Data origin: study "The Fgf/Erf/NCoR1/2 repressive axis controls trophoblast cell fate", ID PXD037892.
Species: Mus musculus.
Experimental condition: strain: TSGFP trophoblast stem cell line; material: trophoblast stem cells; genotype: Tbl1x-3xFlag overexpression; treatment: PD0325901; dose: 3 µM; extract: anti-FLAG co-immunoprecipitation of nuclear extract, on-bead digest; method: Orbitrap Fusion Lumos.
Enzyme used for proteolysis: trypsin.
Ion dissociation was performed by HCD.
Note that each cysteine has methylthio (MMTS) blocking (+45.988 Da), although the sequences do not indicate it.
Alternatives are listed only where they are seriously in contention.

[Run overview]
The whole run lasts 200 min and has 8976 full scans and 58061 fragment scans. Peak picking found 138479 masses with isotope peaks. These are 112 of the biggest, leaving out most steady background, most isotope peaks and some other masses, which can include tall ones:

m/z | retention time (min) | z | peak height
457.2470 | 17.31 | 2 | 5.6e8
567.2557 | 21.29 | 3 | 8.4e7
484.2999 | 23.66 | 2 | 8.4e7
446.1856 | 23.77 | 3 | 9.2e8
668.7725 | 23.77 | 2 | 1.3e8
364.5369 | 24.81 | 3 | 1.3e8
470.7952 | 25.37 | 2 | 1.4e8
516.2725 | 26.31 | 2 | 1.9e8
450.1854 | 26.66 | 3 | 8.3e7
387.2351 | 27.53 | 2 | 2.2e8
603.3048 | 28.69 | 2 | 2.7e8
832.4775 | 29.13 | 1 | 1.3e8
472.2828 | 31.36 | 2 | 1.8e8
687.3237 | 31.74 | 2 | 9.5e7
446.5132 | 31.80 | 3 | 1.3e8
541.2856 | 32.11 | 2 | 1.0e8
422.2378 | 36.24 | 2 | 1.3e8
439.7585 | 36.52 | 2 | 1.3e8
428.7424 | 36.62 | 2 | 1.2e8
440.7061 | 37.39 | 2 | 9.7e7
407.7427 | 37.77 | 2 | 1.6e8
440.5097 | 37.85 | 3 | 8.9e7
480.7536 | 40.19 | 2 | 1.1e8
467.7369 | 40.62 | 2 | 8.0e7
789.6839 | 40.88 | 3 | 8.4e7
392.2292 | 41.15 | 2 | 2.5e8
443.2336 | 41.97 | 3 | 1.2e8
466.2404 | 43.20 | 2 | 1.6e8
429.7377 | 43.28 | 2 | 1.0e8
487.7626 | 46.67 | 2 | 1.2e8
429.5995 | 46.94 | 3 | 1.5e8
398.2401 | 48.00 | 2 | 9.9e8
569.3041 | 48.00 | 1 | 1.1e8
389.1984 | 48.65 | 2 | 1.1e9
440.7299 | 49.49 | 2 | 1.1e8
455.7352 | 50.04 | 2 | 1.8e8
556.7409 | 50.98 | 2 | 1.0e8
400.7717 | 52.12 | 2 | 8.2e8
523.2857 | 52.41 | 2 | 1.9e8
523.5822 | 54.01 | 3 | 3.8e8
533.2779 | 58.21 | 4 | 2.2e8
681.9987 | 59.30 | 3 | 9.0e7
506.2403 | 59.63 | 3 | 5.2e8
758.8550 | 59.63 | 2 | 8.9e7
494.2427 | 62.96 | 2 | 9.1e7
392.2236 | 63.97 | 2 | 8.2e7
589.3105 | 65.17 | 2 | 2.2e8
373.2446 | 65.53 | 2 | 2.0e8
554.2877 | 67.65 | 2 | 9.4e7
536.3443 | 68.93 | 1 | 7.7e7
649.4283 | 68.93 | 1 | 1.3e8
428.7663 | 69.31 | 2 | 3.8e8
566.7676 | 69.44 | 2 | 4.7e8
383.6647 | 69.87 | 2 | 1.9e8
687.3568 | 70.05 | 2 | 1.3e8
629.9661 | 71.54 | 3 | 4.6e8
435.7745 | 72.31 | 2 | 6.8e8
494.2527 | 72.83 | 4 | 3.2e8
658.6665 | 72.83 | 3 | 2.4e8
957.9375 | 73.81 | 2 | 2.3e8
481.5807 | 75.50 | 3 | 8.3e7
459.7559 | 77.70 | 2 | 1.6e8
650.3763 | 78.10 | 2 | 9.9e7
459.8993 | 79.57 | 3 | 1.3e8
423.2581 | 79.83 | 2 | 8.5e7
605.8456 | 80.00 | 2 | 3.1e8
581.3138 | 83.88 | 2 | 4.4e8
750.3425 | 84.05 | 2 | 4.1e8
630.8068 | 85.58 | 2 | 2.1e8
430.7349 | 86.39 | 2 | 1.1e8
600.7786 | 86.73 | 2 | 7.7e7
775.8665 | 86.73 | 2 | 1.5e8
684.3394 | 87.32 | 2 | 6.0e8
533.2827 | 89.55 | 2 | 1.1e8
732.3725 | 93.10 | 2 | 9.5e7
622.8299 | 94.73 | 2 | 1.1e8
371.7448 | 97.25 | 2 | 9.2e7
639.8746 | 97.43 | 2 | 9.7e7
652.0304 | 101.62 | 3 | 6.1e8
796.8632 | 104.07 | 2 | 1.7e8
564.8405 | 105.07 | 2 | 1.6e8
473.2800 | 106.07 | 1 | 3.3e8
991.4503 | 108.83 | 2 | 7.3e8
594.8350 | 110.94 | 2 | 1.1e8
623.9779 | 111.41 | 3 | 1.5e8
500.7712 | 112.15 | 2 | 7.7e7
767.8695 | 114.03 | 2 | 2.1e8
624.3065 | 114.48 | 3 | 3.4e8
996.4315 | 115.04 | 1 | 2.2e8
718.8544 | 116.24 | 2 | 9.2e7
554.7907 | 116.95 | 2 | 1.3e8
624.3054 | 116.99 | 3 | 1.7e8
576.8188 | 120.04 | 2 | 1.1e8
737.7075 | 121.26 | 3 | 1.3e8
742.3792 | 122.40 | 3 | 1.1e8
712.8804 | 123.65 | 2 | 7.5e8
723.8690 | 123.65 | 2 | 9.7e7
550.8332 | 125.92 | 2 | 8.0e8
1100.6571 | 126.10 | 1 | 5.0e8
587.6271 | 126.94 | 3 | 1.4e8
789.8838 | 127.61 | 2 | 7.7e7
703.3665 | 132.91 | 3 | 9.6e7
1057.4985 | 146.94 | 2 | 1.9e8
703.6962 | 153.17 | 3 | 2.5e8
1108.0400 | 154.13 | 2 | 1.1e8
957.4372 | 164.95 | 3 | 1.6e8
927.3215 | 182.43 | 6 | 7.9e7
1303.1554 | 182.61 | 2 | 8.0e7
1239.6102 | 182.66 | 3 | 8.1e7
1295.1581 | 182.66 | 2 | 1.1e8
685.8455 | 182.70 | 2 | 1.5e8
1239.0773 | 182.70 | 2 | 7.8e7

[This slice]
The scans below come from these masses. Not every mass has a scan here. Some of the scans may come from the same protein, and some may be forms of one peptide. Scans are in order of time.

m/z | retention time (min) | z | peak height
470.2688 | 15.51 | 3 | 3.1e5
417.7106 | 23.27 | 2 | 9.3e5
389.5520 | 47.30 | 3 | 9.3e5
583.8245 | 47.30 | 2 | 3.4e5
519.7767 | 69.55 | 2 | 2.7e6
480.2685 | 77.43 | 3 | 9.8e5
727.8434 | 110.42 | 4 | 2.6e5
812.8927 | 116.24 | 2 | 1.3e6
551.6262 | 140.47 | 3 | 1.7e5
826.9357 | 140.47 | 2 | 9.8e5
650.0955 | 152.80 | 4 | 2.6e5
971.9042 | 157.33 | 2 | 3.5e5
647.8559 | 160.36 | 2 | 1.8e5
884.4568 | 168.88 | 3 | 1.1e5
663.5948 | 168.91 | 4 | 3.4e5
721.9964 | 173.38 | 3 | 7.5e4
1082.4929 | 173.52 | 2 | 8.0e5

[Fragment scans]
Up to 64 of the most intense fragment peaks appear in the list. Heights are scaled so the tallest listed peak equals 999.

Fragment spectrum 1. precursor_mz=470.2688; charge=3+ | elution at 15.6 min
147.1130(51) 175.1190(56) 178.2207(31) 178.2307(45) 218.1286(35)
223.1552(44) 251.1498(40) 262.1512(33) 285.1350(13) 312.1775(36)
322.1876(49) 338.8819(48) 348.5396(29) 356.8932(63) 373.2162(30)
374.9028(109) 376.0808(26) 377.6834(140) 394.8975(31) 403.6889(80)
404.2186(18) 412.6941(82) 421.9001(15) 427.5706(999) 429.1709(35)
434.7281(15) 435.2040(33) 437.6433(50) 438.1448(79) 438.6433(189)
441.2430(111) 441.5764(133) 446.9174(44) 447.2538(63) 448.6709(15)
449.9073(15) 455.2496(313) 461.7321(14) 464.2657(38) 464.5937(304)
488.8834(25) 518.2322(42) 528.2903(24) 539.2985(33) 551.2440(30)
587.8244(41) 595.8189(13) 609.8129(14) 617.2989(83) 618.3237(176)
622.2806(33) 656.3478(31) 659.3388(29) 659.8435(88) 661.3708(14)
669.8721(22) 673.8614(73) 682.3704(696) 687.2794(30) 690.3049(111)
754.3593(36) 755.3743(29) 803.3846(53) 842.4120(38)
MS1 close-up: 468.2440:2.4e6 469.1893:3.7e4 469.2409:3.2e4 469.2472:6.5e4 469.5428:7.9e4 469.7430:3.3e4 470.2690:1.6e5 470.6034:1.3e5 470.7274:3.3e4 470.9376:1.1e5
Marked peaks: none
Sequences that fit: no reliable match

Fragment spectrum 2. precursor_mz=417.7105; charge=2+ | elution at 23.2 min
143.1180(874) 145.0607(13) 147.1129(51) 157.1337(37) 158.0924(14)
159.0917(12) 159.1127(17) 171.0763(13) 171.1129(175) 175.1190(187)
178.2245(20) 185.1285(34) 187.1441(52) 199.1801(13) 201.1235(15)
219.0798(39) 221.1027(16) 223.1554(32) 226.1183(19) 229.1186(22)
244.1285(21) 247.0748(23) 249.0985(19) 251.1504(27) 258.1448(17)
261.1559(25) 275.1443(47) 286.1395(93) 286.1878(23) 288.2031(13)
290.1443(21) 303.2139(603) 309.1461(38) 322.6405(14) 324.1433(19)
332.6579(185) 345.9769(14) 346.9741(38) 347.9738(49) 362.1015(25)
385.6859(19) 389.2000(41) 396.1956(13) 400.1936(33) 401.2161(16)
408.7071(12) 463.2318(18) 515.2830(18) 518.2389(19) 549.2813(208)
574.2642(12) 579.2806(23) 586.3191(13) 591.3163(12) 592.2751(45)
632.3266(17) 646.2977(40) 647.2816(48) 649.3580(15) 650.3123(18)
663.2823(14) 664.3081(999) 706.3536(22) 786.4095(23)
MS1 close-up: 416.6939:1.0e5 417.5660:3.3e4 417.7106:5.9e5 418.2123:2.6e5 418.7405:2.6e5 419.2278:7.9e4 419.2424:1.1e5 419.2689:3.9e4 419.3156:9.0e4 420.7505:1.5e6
Marked peaks:
- 664.3081: y5
- 143.1180: a2
- 303.2139: y2
- 549.2813: y4
- 175.1190: y1
- 332.6579: y5(2+)
- 171.1129: b2
- 286.1395: b3
- 647.2816: y5-NH3
- 275.1443: y4(2+)
- 389.2000: y6(2+)
- 646.2977: y5-H2O
- 219.0798: int DM-CO
- 362.1015: int DMD
- 247.0748: int DM
- 286.1878: y2-NH3
- 229.1186: int ID
- 244.1285: int DK
- 324.1433: y5-NH3(2+)
- 258.1448: a3
- 401.2161: y3-NH3
- 201.1235: int ID-CO
- 158.0924: y1-NH3
- 408.7071: p-H2O(2+)
Sequences that fit:
1. GIDMDKR (confidence 90%)
From: Polynucleotide 5'-hydroxyl-kinase NOL9 (Nol9, Q3TZX8)

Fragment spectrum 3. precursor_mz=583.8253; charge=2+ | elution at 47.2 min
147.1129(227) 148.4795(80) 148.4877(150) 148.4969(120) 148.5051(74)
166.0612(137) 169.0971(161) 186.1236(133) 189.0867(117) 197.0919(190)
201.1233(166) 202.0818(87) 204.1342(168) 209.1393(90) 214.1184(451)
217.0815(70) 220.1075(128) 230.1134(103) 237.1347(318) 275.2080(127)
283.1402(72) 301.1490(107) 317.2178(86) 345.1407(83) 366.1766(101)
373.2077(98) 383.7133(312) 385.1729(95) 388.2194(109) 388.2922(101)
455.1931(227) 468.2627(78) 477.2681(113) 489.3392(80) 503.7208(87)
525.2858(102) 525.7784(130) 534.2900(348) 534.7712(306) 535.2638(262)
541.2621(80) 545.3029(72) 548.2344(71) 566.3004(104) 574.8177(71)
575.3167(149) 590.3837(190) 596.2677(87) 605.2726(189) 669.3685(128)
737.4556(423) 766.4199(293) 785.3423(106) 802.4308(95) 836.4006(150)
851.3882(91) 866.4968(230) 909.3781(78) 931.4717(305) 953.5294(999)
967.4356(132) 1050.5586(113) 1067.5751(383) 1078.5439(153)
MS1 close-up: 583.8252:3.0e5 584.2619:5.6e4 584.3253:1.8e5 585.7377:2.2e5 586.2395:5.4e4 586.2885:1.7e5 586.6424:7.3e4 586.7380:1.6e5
Marked peaks:
- 953.5294: y8
- 214.1184: b2
- 737.4556: y6
- 1067.5751: y9
- 534.2900: y9(2+)
- 866.4968: y7
- 147.1129: y1
- 590.3837: y5
- 197.0919: b2-NH3
- 575.3167: p-NH3(2+)
- 186.1236: a2
- 525.7784: y9-NH3(2+)
- 275.2080: y2
- 189.0867: int SE-CO
- 477.2681: y8(2+)
- 301.1490: b3
- 525.2858: y9-H2O(2+)
- 388.2922: y3
- 202.0818: int NS
- 489.3392: y4
- 468.2627: y8-H2O(2+)
- 283.1402: b3-H2O
- 574.8177: p-H2O(2+)
- 217.0815: int SE
Sequences that fit:
1. VNSEFTTLKK (confidence 99%)
From: Polynucleotide 5'-hydroxyl-kinase NOL9 (Nol9, Q3TZX8)

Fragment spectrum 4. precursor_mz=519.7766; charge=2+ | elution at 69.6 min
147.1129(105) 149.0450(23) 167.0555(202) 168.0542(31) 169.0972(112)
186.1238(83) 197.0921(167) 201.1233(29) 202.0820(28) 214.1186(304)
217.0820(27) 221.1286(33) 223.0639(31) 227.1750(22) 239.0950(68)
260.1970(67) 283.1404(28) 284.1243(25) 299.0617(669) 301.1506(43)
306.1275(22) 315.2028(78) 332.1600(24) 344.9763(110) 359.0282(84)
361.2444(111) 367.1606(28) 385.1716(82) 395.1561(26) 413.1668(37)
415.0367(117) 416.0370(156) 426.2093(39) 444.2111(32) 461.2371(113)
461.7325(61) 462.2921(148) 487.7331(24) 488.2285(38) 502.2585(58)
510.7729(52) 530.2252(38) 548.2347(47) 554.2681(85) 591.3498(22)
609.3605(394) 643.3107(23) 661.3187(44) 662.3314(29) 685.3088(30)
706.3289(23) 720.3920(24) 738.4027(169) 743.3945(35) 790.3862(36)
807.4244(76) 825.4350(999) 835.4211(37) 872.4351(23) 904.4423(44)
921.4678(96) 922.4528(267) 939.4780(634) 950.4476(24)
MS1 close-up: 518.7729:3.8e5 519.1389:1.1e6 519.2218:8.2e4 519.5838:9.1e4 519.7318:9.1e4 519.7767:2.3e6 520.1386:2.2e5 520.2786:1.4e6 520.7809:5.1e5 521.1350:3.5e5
Relative to scan 3, this peptide measures about 128.10 Da lighter. Shared peaks include scan 3's b2, b3 and y1. Shifted by that mass: scan 3's y3 to 260.1970 (y2 here), y4 to 361.2444 (y3 here), y5 to 462.2921 (y4 here), y6 to 609.3605 (y5 here), y7 to 738.4027 (y6 here).
Marked peaks:
- 825.4350: y7
- 939.4780: y8
- 609.3605: y5
- 214.1186: b2
- 922.4528: y8-NH3
- 738.4027: y6
- 197.0921: b2-NH3
- 462.2921: y4
- 461.2371: y8-H2O(2+)
- 361.2444: y3
- 147.1129: y1
- 921.4678: y8-H2O
- 186.1238: a2
- 807.4244: y7-H2O
- 260.1970: y2
- 461.7325: y8-NH3(2+)
- 510.7729: p-H2O(2+)
- 301.1506: b3
- 413.1668: b4-NH3
- 283.1404: b3-H2O
- 202.0820: int NS
- 217.0820: int SE
- 284.1243: b3-NH3
- 720.3920: y6-H2O
- 591.3498: y5-H2O
Sequences that fit:
1. VNSEFTTLK (confidence 99%)
From: Polynucleotide 5'-hydroxyl-kinase NOL9 (Nol9, Q3TZX8)

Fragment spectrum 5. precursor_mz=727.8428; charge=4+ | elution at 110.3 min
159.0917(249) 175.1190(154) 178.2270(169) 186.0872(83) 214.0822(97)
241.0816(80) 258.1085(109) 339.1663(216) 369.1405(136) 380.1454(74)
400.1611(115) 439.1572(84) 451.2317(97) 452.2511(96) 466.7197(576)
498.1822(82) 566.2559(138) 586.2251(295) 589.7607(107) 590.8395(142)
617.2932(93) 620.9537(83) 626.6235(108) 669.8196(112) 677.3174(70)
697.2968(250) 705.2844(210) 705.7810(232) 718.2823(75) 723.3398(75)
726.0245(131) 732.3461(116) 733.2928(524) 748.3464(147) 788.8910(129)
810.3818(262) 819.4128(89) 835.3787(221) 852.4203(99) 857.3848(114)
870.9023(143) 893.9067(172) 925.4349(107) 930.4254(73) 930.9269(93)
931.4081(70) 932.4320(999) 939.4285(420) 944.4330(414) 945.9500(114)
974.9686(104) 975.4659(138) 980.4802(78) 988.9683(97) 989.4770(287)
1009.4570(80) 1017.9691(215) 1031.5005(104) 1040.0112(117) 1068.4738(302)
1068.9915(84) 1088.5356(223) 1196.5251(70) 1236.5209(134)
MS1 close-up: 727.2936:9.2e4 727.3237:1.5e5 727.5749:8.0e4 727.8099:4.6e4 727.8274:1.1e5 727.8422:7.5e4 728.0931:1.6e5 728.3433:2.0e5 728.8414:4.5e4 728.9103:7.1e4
Marked peaks:
- 932.4320: y8
- 466.7197: y8(2+)
- 733.2928: b6
- 939.4285: b17(2+)
- 586.2251: b5
- 989.4770: y18(2+)
- 1088.5356: y20(2+)
- 835.3787: y7
- 175.1190: y1
- 748.3464: y6
- 870.9023: b16(2+)
- 726.0245: y20(3+)
- 788.8910: y14(2+)
- 1040.0112: y19(2+)
- 732.3461: y13(2+)
- 626.6235: b17(3+)
- 1031.5005: y9
- 988.9683: b18(2+)
- 930.9269: b17-NH3(2+)
- 439.1572: b4
- 980.4802: y18-H2O(2+)
- 723.3398: b13(2+)
- 930.4254: b17-H2O(2+)
Sequences that fit:
1. HGEDFFPTSNSLLHGTHVPSSEEIDR (confidence 99%)
From: Pre-mRNA-splicing factor SYF2 (Syf2, Q9D198)

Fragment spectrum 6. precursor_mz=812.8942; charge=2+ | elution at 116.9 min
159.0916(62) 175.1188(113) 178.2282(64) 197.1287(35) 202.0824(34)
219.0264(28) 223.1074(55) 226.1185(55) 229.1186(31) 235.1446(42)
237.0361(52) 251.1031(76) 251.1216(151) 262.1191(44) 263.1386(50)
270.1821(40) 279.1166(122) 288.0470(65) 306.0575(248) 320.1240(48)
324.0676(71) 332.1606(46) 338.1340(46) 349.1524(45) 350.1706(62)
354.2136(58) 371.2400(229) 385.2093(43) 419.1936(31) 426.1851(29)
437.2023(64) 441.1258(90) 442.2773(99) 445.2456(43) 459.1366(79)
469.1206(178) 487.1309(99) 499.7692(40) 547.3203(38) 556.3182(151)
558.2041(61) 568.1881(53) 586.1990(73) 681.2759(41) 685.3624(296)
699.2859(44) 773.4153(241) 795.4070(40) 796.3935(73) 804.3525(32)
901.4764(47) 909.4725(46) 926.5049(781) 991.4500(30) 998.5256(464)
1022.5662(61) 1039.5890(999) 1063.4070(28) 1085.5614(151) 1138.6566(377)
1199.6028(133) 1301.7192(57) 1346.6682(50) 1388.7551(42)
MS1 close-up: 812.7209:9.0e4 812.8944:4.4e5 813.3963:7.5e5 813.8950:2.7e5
Marked peaks:
- 1039.5890: y9
- 926.5049: y8
- 1138.6566: y10
- 685.3624: y6
- 306.0575: b3-H2O
- 371.2400: y3
- 469.1206: b4-H2O
- 556.3182: y5
- 175.1188: y1
- 442.2773: y4
- 487.1309: b4
- 459.1366: a4
- 251.1031: int SY
- 586.1990: b5
- 796.3935: y7-NH3
- 324.0676: b3
- 437.2023: int SSYV
- 350.1706: int SYV
- 558.2041: a5
- 1022.5662: y9-NH3
- 354.2136: y3-NH3
- 1301.7192: y11
- 223.1074: int SY-CO
- 568.1881: b5-H2O
- 237.0361: b2
- 263.1386: int YV
- 320.1240: int SSY-H2O
- 338.1340: int SSY
- 332.1606: int SYV-H2O
- 909.4725: y8-NH3
- 699.2859: b6
- 235.1446: int YV-CO
- 1388.7551: y12
- 681.2759: b6-H2O
- 795.4070: y7-H2O
- 197.1287: int PV
- 219.0264: b2-H2O
Sequences that fit:
1. CSSYVLLQENAPVR (confidence 99%)
From: Polynucleotide 5'-hydroxyl-kinase NOL9 (Nol9, Q3TZX8)

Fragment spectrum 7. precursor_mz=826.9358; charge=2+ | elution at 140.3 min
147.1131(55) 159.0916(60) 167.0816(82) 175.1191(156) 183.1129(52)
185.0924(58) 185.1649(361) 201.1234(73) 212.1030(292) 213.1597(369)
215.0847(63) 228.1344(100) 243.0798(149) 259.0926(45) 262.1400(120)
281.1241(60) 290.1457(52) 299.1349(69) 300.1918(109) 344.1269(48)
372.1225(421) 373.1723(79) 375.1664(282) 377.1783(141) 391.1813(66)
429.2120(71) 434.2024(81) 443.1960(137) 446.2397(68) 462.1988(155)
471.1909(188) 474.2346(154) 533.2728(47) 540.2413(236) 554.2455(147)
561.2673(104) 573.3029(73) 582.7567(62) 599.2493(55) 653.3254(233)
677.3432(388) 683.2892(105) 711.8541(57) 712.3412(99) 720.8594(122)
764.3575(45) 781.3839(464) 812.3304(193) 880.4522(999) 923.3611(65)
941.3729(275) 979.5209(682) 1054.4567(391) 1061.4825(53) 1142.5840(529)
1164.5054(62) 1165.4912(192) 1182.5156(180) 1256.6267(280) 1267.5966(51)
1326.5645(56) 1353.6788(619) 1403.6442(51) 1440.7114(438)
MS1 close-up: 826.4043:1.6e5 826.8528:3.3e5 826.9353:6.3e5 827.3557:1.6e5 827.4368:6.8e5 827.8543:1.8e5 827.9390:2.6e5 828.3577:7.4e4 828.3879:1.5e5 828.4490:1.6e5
Marked peaks:
- 880.4522: y7
- 979.5209: y8
- 1353.6788: y11
- 1142.5840: y9
- 781.3839: y6
- 1440.7114: y12
- 677.3432: y11(2+)
- 213.1597: b2
- 185.1649: a2
- 212.1030: int PN
- 375.1664: int PNY
- 1256.6267: y10
- 540.2413: y4
- 653.3254: y5
- 175.1191: y1
- 462.1988: int SPNY
- 474.2346: int PNYV
- 377.1783: y3
- 720.8594: y12(2+)
- 300.1918: b3
- 228.1344: int VQ
- 712.3412: y12-NH3(2+)
- 167.0816: int SP-H2O
- 573.3029: int PNYVV
- 201.1234: int LS
- 299.1349: int SPN
- 281.1241: int SPN-H2O
- 185.0924: int SP
- 711.8541: y12-H2O(2+)
- 290.1457: y2
- 183.1129: int LS-H2O
- 764.3575: y6-NH3
Sequences that fit:
1. VLSPNYVVQLYSDR (confidence 99%)
From: Polynucleotide 5'-hydroxyl-kinase NOL9 (Nol9, Q3TZX8)

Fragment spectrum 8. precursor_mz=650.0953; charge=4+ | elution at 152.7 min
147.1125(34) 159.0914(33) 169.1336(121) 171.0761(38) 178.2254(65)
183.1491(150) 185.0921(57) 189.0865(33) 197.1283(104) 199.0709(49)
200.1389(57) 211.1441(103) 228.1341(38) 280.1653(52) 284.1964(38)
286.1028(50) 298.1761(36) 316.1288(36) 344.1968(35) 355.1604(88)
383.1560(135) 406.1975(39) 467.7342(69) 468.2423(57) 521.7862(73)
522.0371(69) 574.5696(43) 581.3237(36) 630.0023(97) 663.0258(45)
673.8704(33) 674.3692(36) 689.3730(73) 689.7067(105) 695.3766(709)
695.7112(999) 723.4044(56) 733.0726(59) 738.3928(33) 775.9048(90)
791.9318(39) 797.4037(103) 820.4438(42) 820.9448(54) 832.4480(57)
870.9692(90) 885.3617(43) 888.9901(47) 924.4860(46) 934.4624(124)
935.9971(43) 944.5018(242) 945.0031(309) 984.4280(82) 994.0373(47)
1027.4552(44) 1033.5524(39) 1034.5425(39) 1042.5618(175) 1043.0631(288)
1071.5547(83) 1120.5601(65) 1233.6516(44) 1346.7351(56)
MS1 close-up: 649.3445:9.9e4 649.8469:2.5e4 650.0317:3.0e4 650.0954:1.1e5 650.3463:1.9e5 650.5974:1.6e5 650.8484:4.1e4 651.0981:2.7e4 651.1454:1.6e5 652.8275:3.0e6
Marked peaks:
- 695.7112: y19(3+) 13C
- 695.3766: y19(3+)
- 945.0031: b18(2+) 13C
- 1043.0631: y19(2+) 13C
- 944.5018: b18(2+)
- 1042.5618: y19(2+)
- 183.1491: int PL-CO
- 383.1560: b4-H2O
- 934.4624: y8
- 169.1336: int PV-CO
- 197.1283: int PV
- 211.1441: int PL
- 797.4037: y7
- 630.0023: b18(3+)
- 870.9692: y16(2+)
- 467.7342: y8(2+)
- 1120.5601: y10
- 733.0726: y20(3+)
- 185.0921: int SP
- 832.4480: b16(2+)
- 1346.7351: y12
- 723.4044: y13(2+)
- 820.9448: y15(2+) 13C
- 280.1653: int SPL-H2O
- 286.1028: b3-H2O
- 199.0709: b2-H2O
- 994.0373: y18(2+)
- 663.0258: y18(3+)
- 1233.6516: y11
- 935.9971: y17-NH3(2+)
- 820.4438: y15(2+)
- 1033.5524: y19-H2O(2+)
- 791.9318: y14(2+)
- 298.1761: int SPL
- 674.3692: y12(2+) 13C
- 581.3237: y5
- 344.1968: int PVF
- 147.1125: y1
- 189.0865: a2
- 673.8704: y12(2+)
Sequences that fit:
1. ESSPLPVFTGHVLLSVHSEFLSSK (confidence 99%)
From: Polynucleotide 5'-hydroxyl-kinase NOL9 (Nol9, Q3TZX8)

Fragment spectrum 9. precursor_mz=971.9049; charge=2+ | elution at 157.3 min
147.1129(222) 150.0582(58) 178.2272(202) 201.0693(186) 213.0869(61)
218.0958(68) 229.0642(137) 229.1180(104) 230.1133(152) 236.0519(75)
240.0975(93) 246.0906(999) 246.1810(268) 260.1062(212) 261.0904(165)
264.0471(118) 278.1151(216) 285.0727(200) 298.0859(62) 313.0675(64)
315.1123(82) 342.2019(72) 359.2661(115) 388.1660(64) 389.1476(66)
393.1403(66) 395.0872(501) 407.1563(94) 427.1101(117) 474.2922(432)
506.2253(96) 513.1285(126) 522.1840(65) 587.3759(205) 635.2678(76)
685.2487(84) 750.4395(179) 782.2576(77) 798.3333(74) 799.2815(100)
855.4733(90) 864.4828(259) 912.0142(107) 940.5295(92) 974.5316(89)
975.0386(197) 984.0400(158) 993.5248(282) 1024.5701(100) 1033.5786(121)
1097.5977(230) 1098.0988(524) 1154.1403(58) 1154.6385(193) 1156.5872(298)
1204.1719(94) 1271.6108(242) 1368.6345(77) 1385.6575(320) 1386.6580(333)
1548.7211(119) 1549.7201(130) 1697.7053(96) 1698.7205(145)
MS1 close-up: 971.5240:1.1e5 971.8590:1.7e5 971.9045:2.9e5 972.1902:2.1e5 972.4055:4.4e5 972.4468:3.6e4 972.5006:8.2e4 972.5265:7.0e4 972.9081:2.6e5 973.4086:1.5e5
Marked peaks:
- 246.0906: b2
- 395.0872: b3
- 474.2922: y4
- 1386.6580: y11 13C
- 1385.6575: y11
- 1156.5872: y9
- 993.5248: y8
- 246.1810: y2
- 864.4828: y7
- 1271.6108: y10
- 147.1129: y1
- 278.1151: int YN
- 587.3759: y5
- 285.0727: int CY-CO
- 750.4395: y6
- 1698.7205: y13 13C
- 229.0642: b2-NH3
- 1549.7201: y12 13C
- 1548.7211: y12
- 264.0471: int NC
- 427.1101: int NCY
- 359.2661: y3
- 229.1180: int ID
- 1697.7053: y13
- 506.2253: int NYID
- 407.1563: int YEN
- 1368.6345: y11-NH3
- 236.0519: int NC-CO
- 342.2019: int IDI
- 218.0958: a2
- 393.1403: int YND
- 389.1476: int YEN-H2O
- 522.1840: int NDYE
- 313.0675: int CY
Sequences that fit:
1. MNCYNDYENYIDIVK (confidence 99%)
From: Polynucleotide 5'-hydroxyl-kinase NOL9 (Nol9, Q3TZX8)

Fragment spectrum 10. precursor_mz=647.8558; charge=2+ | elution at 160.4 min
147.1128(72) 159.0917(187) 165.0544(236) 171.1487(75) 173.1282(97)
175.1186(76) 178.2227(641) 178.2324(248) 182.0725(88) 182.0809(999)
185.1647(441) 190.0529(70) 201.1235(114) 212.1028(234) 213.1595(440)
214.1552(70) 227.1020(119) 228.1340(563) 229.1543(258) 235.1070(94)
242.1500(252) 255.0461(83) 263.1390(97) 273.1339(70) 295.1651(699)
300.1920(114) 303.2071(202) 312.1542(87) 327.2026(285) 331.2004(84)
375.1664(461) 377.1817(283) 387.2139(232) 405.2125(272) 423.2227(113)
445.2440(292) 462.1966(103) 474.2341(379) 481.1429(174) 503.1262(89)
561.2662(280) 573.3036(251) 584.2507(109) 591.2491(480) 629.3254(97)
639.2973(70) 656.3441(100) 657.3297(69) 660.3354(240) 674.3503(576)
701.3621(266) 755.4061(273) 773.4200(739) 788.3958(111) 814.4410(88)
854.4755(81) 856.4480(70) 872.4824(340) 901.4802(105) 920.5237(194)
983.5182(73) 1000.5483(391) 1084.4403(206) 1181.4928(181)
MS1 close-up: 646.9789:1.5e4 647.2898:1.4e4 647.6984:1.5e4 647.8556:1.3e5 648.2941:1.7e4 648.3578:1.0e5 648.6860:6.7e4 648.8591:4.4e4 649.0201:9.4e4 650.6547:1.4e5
Against scan 7, the neutral mass is about 358.16 Da lighter. Shared peaks include that scan's b2 and b3. Shifted by that mass: scan 7's y4 to 182.0809 (y1 here), y5 to 295.1651 (y2 here), y6 to 423.2227 (y3 here).
Marked peaks:
- 182.0809: y1
- 773.4200: b7
- 295.1651: y2
- 674.3503: b6
- 375.1664: int PNY
- 185.1647: a2
- 213.1595: b2
- 1000.5483: b9
- 474.2341: int PNYV
- 872.4824: b8
- 327.2026: int VVQ
- 377.1817: int NYV
- 755.4061: b7-H2O
- 405.2125: y3-H2O
- 701.3621: int PNYVVQ
- 573.3036: int PNYVV
- 300.1920: b3
- 423.2227: y3
- 462.1966: int SPNY
- 656.3441: b6-H2O
- 854.4755: b8-H2O
- 983.5182: b9-NH3
- 657.3297: b6-NH3
Sequences that fit:
1. VLSPNYVVQLY (confidence 99%)
From: Polynucleotide 5'-hydroxyl-kinase NOL9 (Nol9, Q3TZX8)

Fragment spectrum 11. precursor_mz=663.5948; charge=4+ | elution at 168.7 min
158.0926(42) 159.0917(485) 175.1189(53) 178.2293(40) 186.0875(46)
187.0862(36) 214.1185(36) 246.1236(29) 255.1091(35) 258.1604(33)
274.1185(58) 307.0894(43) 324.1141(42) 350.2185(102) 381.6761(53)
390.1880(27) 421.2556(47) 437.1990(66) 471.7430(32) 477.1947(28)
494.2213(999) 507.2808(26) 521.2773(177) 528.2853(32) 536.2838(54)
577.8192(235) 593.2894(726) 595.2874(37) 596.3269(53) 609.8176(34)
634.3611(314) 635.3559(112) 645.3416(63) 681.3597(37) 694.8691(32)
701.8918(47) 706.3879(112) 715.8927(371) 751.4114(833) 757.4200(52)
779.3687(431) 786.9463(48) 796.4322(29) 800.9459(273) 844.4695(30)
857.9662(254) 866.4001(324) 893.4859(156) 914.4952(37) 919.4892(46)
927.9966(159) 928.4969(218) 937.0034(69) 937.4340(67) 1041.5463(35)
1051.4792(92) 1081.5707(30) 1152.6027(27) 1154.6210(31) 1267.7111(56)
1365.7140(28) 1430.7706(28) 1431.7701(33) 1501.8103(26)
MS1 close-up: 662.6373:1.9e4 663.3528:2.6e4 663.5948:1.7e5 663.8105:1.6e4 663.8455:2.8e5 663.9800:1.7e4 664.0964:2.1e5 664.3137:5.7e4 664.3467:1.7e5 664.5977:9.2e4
Marked peaks:
- 494.2213: y4
- 751.4114: b14(2+)
- 593.2894: y5
- 159.0917: imm W
- 779.3687: y6
- 715.8927: b13(2+)
- 866.4001: y7
- 634.3611: b12(2+)
- 800.9459: b15(2+)
- 857.9662: b16(2+)
- 577.8192: b11(2+)
- 928.4969: b18-NH3(2+)
- 521.2773: b10(2+)
- 927.9966: b18-H2O(2+)
- 893.4859: b17(2+)
- 706.3879: b7
- 635.3559: b6
- 350.2185: b3
- 1051.4792: y9
- 937.0034: b18(2+)
- 937.4340: y8
- 437.1990: y3
- 274.1185: int SW
- 1267.7111: b12
- 536.2838: b5
- 175.1189: y1
- 381.6761: y6-NH3(2+)
- 421.2556: b4
- 186.0875: int NA
- 307.0894: y2-NH3
- 324.1141: y2
- 158.0926: y1-NH3
- 214.1185: int VN
- 1041.5463: b10
- 1431.7701: b13 13C
- 1154.6210: b11
- 246.1236: int SW-CO
- 477.1947: y4-NH3
- 1430.7706: b13
- 390.1880: y6(2+)
- 1501.8103: b14
Sequences that fit:
1. VLHADVAPTHILYAVNASWVGLCR (confidence 99%)
From: Polynucleotide 5'-hydroxyl-kinase NOL9 (Nol9, Q3TZX8)

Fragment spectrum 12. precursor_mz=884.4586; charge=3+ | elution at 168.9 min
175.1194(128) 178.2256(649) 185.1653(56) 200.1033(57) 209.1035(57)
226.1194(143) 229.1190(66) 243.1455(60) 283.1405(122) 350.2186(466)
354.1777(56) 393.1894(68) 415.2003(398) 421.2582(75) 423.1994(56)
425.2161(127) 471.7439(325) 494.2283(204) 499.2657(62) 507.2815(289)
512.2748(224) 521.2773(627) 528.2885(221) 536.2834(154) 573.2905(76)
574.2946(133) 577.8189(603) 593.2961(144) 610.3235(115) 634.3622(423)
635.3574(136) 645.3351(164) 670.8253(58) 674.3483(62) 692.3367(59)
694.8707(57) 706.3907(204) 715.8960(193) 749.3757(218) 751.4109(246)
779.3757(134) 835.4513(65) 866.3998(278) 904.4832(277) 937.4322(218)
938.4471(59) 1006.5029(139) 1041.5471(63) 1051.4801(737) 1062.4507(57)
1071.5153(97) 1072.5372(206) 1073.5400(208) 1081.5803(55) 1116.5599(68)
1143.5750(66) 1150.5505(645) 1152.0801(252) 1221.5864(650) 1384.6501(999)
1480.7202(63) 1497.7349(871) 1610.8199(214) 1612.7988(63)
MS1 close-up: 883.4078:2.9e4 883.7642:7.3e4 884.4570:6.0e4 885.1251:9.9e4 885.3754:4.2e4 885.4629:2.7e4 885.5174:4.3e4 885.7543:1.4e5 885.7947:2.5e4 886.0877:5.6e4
Same neutral mass as scan 11, in a different charge state and at about the same time. Shared peaks include that scan's b14(2+), y1, y4, y5, y6, y7, y8 and y9.
Marked peaks:
- 1384.6501: y12
- 1497.7349: y13
- 1051.4801: y9
- 1221.5864: y11
- 1150.5505: y10
- 521.2773: b10(2+)
- 577.8189: b11(2+)
- 350.2186: b3
- 634.3622: b12(2+)
- 866.3998: y7
- 904.4832: b9
- 751.4109: b14(2+)
- 512.2748: b10-H2O(2+)
- 937.4322: y8
- 749.3757: y13(2+)
- 1610.8199: y14
- 706.3907: b7
- 494.2283: y4
- 715.8960: b13(2+)
- 536.2834: b5
- 593.2961: y5
- 635.3574: b6
- 779.3757: y6
- 175.1194: y1
- 421.2582: b4
- 1480.7202: y13-NH3
- 1041.5471: b10
- 209.1035: int HA
- 423.1994: int HADV
- 185.1653: a2
Sequences that fit:
1. VLHADVAPTHILYAVNASWVGLCR (confidence 99%)
From: Polynucleotide 5'-hydroxyl-kinase NOL9 (Nol9, Q3TZX8)

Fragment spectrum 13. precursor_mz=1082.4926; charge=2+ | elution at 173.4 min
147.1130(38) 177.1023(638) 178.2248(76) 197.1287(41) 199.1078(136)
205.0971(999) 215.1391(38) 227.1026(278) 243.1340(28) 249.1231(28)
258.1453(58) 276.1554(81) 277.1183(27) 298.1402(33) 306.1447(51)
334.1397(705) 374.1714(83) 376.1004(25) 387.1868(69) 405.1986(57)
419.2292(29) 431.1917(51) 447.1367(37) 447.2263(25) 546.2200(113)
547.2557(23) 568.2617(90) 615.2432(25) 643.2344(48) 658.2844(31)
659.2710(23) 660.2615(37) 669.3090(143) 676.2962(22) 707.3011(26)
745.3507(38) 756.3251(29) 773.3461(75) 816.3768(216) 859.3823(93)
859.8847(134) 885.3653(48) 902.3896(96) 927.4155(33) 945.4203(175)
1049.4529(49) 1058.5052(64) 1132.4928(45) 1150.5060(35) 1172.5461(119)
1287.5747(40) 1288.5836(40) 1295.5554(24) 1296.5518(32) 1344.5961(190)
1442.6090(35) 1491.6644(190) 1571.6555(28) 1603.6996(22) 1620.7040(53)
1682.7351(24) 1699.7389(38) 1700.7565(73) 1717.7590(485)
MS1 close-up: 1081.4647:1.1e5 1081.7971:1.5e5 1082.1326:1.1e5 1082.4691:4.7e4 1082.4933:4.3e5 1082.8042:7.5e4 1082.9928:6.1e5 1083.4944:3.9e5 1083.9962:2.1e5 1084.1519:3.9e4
Marked peaks:
- 205.0971: b2
- 334.1397: b3
- 177.1023: a2
- 1717.7590: y14
- 227.1026: int PE
- 816.3768: y6
- 1344.5961: y11
- 1491.6644: y12
- 945.4203: y7
- 669.3090: y5
- 199.1078: int PE-CO
- 859.8847: y14(2+) 13C
- 1172.5461: y9
- 546.2200: int PEFGD
- 859.3823: y14(2+)
- 568.2617: y4
- 374.1714: int PEF
- 276.1554: y2
- 1700.7565: y14-H2O 13C
- 387.1868: y3-H2O
- 1058.5052: y8
- 258.1453: y2-H2O
- 405.1986: y3
- 1620.7040: y13
- 431.1917: int PEFG
- 306.1447: a3
- 1288.5836: y10 13C
- 1287.5747: y10
- 215.1391: int EI-CO
- 147.1130: y1
- 1699.7389: y14-H2O
- 660.2615: int PEFGDN
- 927.4155: y7-H2O
- 419.2292: a4
- 243.1340: int EI
- 249.1231: int FT
- 277.1183: int FE
- 447.2263: b4
Sequences that fit:
1. GFEIPEFGDNLEFTYEEK (confidence 99%)
From: Polynucleotide 5'-hydroxyl-kinase NOL9 (Nol9, Q3TZX8)

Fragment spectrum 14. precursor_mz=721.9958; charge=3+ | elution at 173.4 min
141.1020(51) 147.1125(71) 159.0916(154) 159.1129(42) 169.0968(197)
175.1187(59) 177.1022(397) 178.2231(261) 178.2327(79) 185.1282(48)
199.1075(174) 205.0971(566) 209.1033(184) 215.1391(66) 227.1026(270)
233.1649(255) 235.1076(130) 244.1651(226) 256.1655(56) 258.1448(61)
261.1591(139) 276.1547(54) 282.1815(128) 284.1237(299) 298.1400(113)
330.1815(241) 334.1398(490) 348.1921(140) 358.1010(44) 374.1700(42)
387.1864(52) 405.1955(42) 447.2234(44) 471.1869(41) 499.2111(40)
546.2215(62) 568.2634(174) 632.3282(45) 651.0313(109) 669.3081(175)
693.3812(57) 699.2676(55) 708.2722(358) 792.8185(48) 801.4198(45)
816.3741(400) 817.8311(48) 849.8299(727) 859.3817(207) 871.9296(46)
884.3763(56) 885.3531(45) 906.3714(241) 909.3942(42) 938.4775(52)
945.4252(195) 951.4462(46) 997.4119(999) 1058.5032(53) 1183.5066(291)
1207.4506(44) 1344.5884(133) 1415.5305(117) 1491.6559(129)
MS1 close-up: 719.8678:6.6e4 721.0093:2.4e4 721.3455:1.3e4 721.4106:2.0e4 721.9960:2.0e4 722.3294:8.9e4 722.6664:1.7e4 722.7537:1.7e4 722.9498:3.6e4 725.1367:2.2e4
Same neutral mass as scan 13, in a different charge state and at about the same time. Shared peaks include scan 13's y4, y5, y6, y7, y8, y11, y12 and y14(2+).
Marked peaks:
- 205.0971: b2
- 334.1398: b3
- 816.3741: y6
- 177.1022: a2
- 859.3817: y14(2+)
- 945.4252: y7
- 669.3081: y5
- 568.2634: y4
- 1344.5884: y11
- 1491.6559: y12
- 147.1125: y1
- 546.2215: int PEFGD
- 258.1448: y2-H2O
- 276.1547: y2
- 1058.5032: y8
- 387.1864: y3-H2O
- 447.2234: b4
- 374.1700: int PEF
- 405.1955: y3
Sequences that fit:
1. GFEIPEFGDNLEFTYEEK (confidence 99%)
From: Polynucleotide 5'-hydroxyl-kinase NOL9 (Nol9, Q3TZX8)

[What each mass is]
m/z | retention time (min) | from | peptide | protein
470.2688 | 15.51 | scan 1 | no label | -
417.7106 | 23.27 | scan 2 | GIDMDKR | Nol9
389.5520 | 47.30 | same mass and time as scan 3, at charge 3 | VNSEFTTLKK | Nol9
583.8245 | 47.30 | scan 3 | VNSEFTTLKK | Nol9
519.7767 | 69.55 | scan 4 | VNSEFTTLK | Nol9
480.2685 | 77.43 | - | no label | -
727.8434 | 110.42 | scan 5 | HGEDFFPTSNSLLHGTHVPSSEEIDR | Syf2
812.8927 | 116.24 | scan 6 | CSSYVLLQENAPVR | Nol9
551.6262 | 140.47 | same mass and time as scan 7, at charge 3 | VLSPNYVVQLYSDR | Nol9
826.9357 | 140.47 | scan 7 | VLSPNYVVQLYSDR | Nol9
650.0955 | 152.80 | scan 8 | ESSPLPVFTGHVLLSVHSEFLSSK | Nol9
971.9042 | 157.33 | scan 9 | MNCYNDYENYIDIVK | Nol9
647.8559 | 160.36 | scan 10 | VLSPNYVVQLY | Nol9
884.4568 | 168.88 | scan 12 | VLHADVAPTHILYAVNASWVGLCR | Nol9
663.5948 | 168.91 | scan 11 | VLHADVAPTHILYAVNASWVGLCR | Nol9
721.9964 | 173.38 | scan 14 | GFEIPEFGDNLEFTYEEK | Nol9
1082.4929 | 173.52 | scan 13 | GFEIPEFGDNLEFTYEEK | Nol9

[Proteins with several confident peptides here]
- Scans 2, 3, 4, 6, 7, 8, 9, 10, 11, 12, 13 and 14: 10 peptides of Polynucleotide 5'-hydroxyl-kinase NOL9 (Nol9, Q3TZX8). These scans cover residues 259-282, 393-407, 441-454, 483-524, 576-599 and 630-636 of its 714 residues.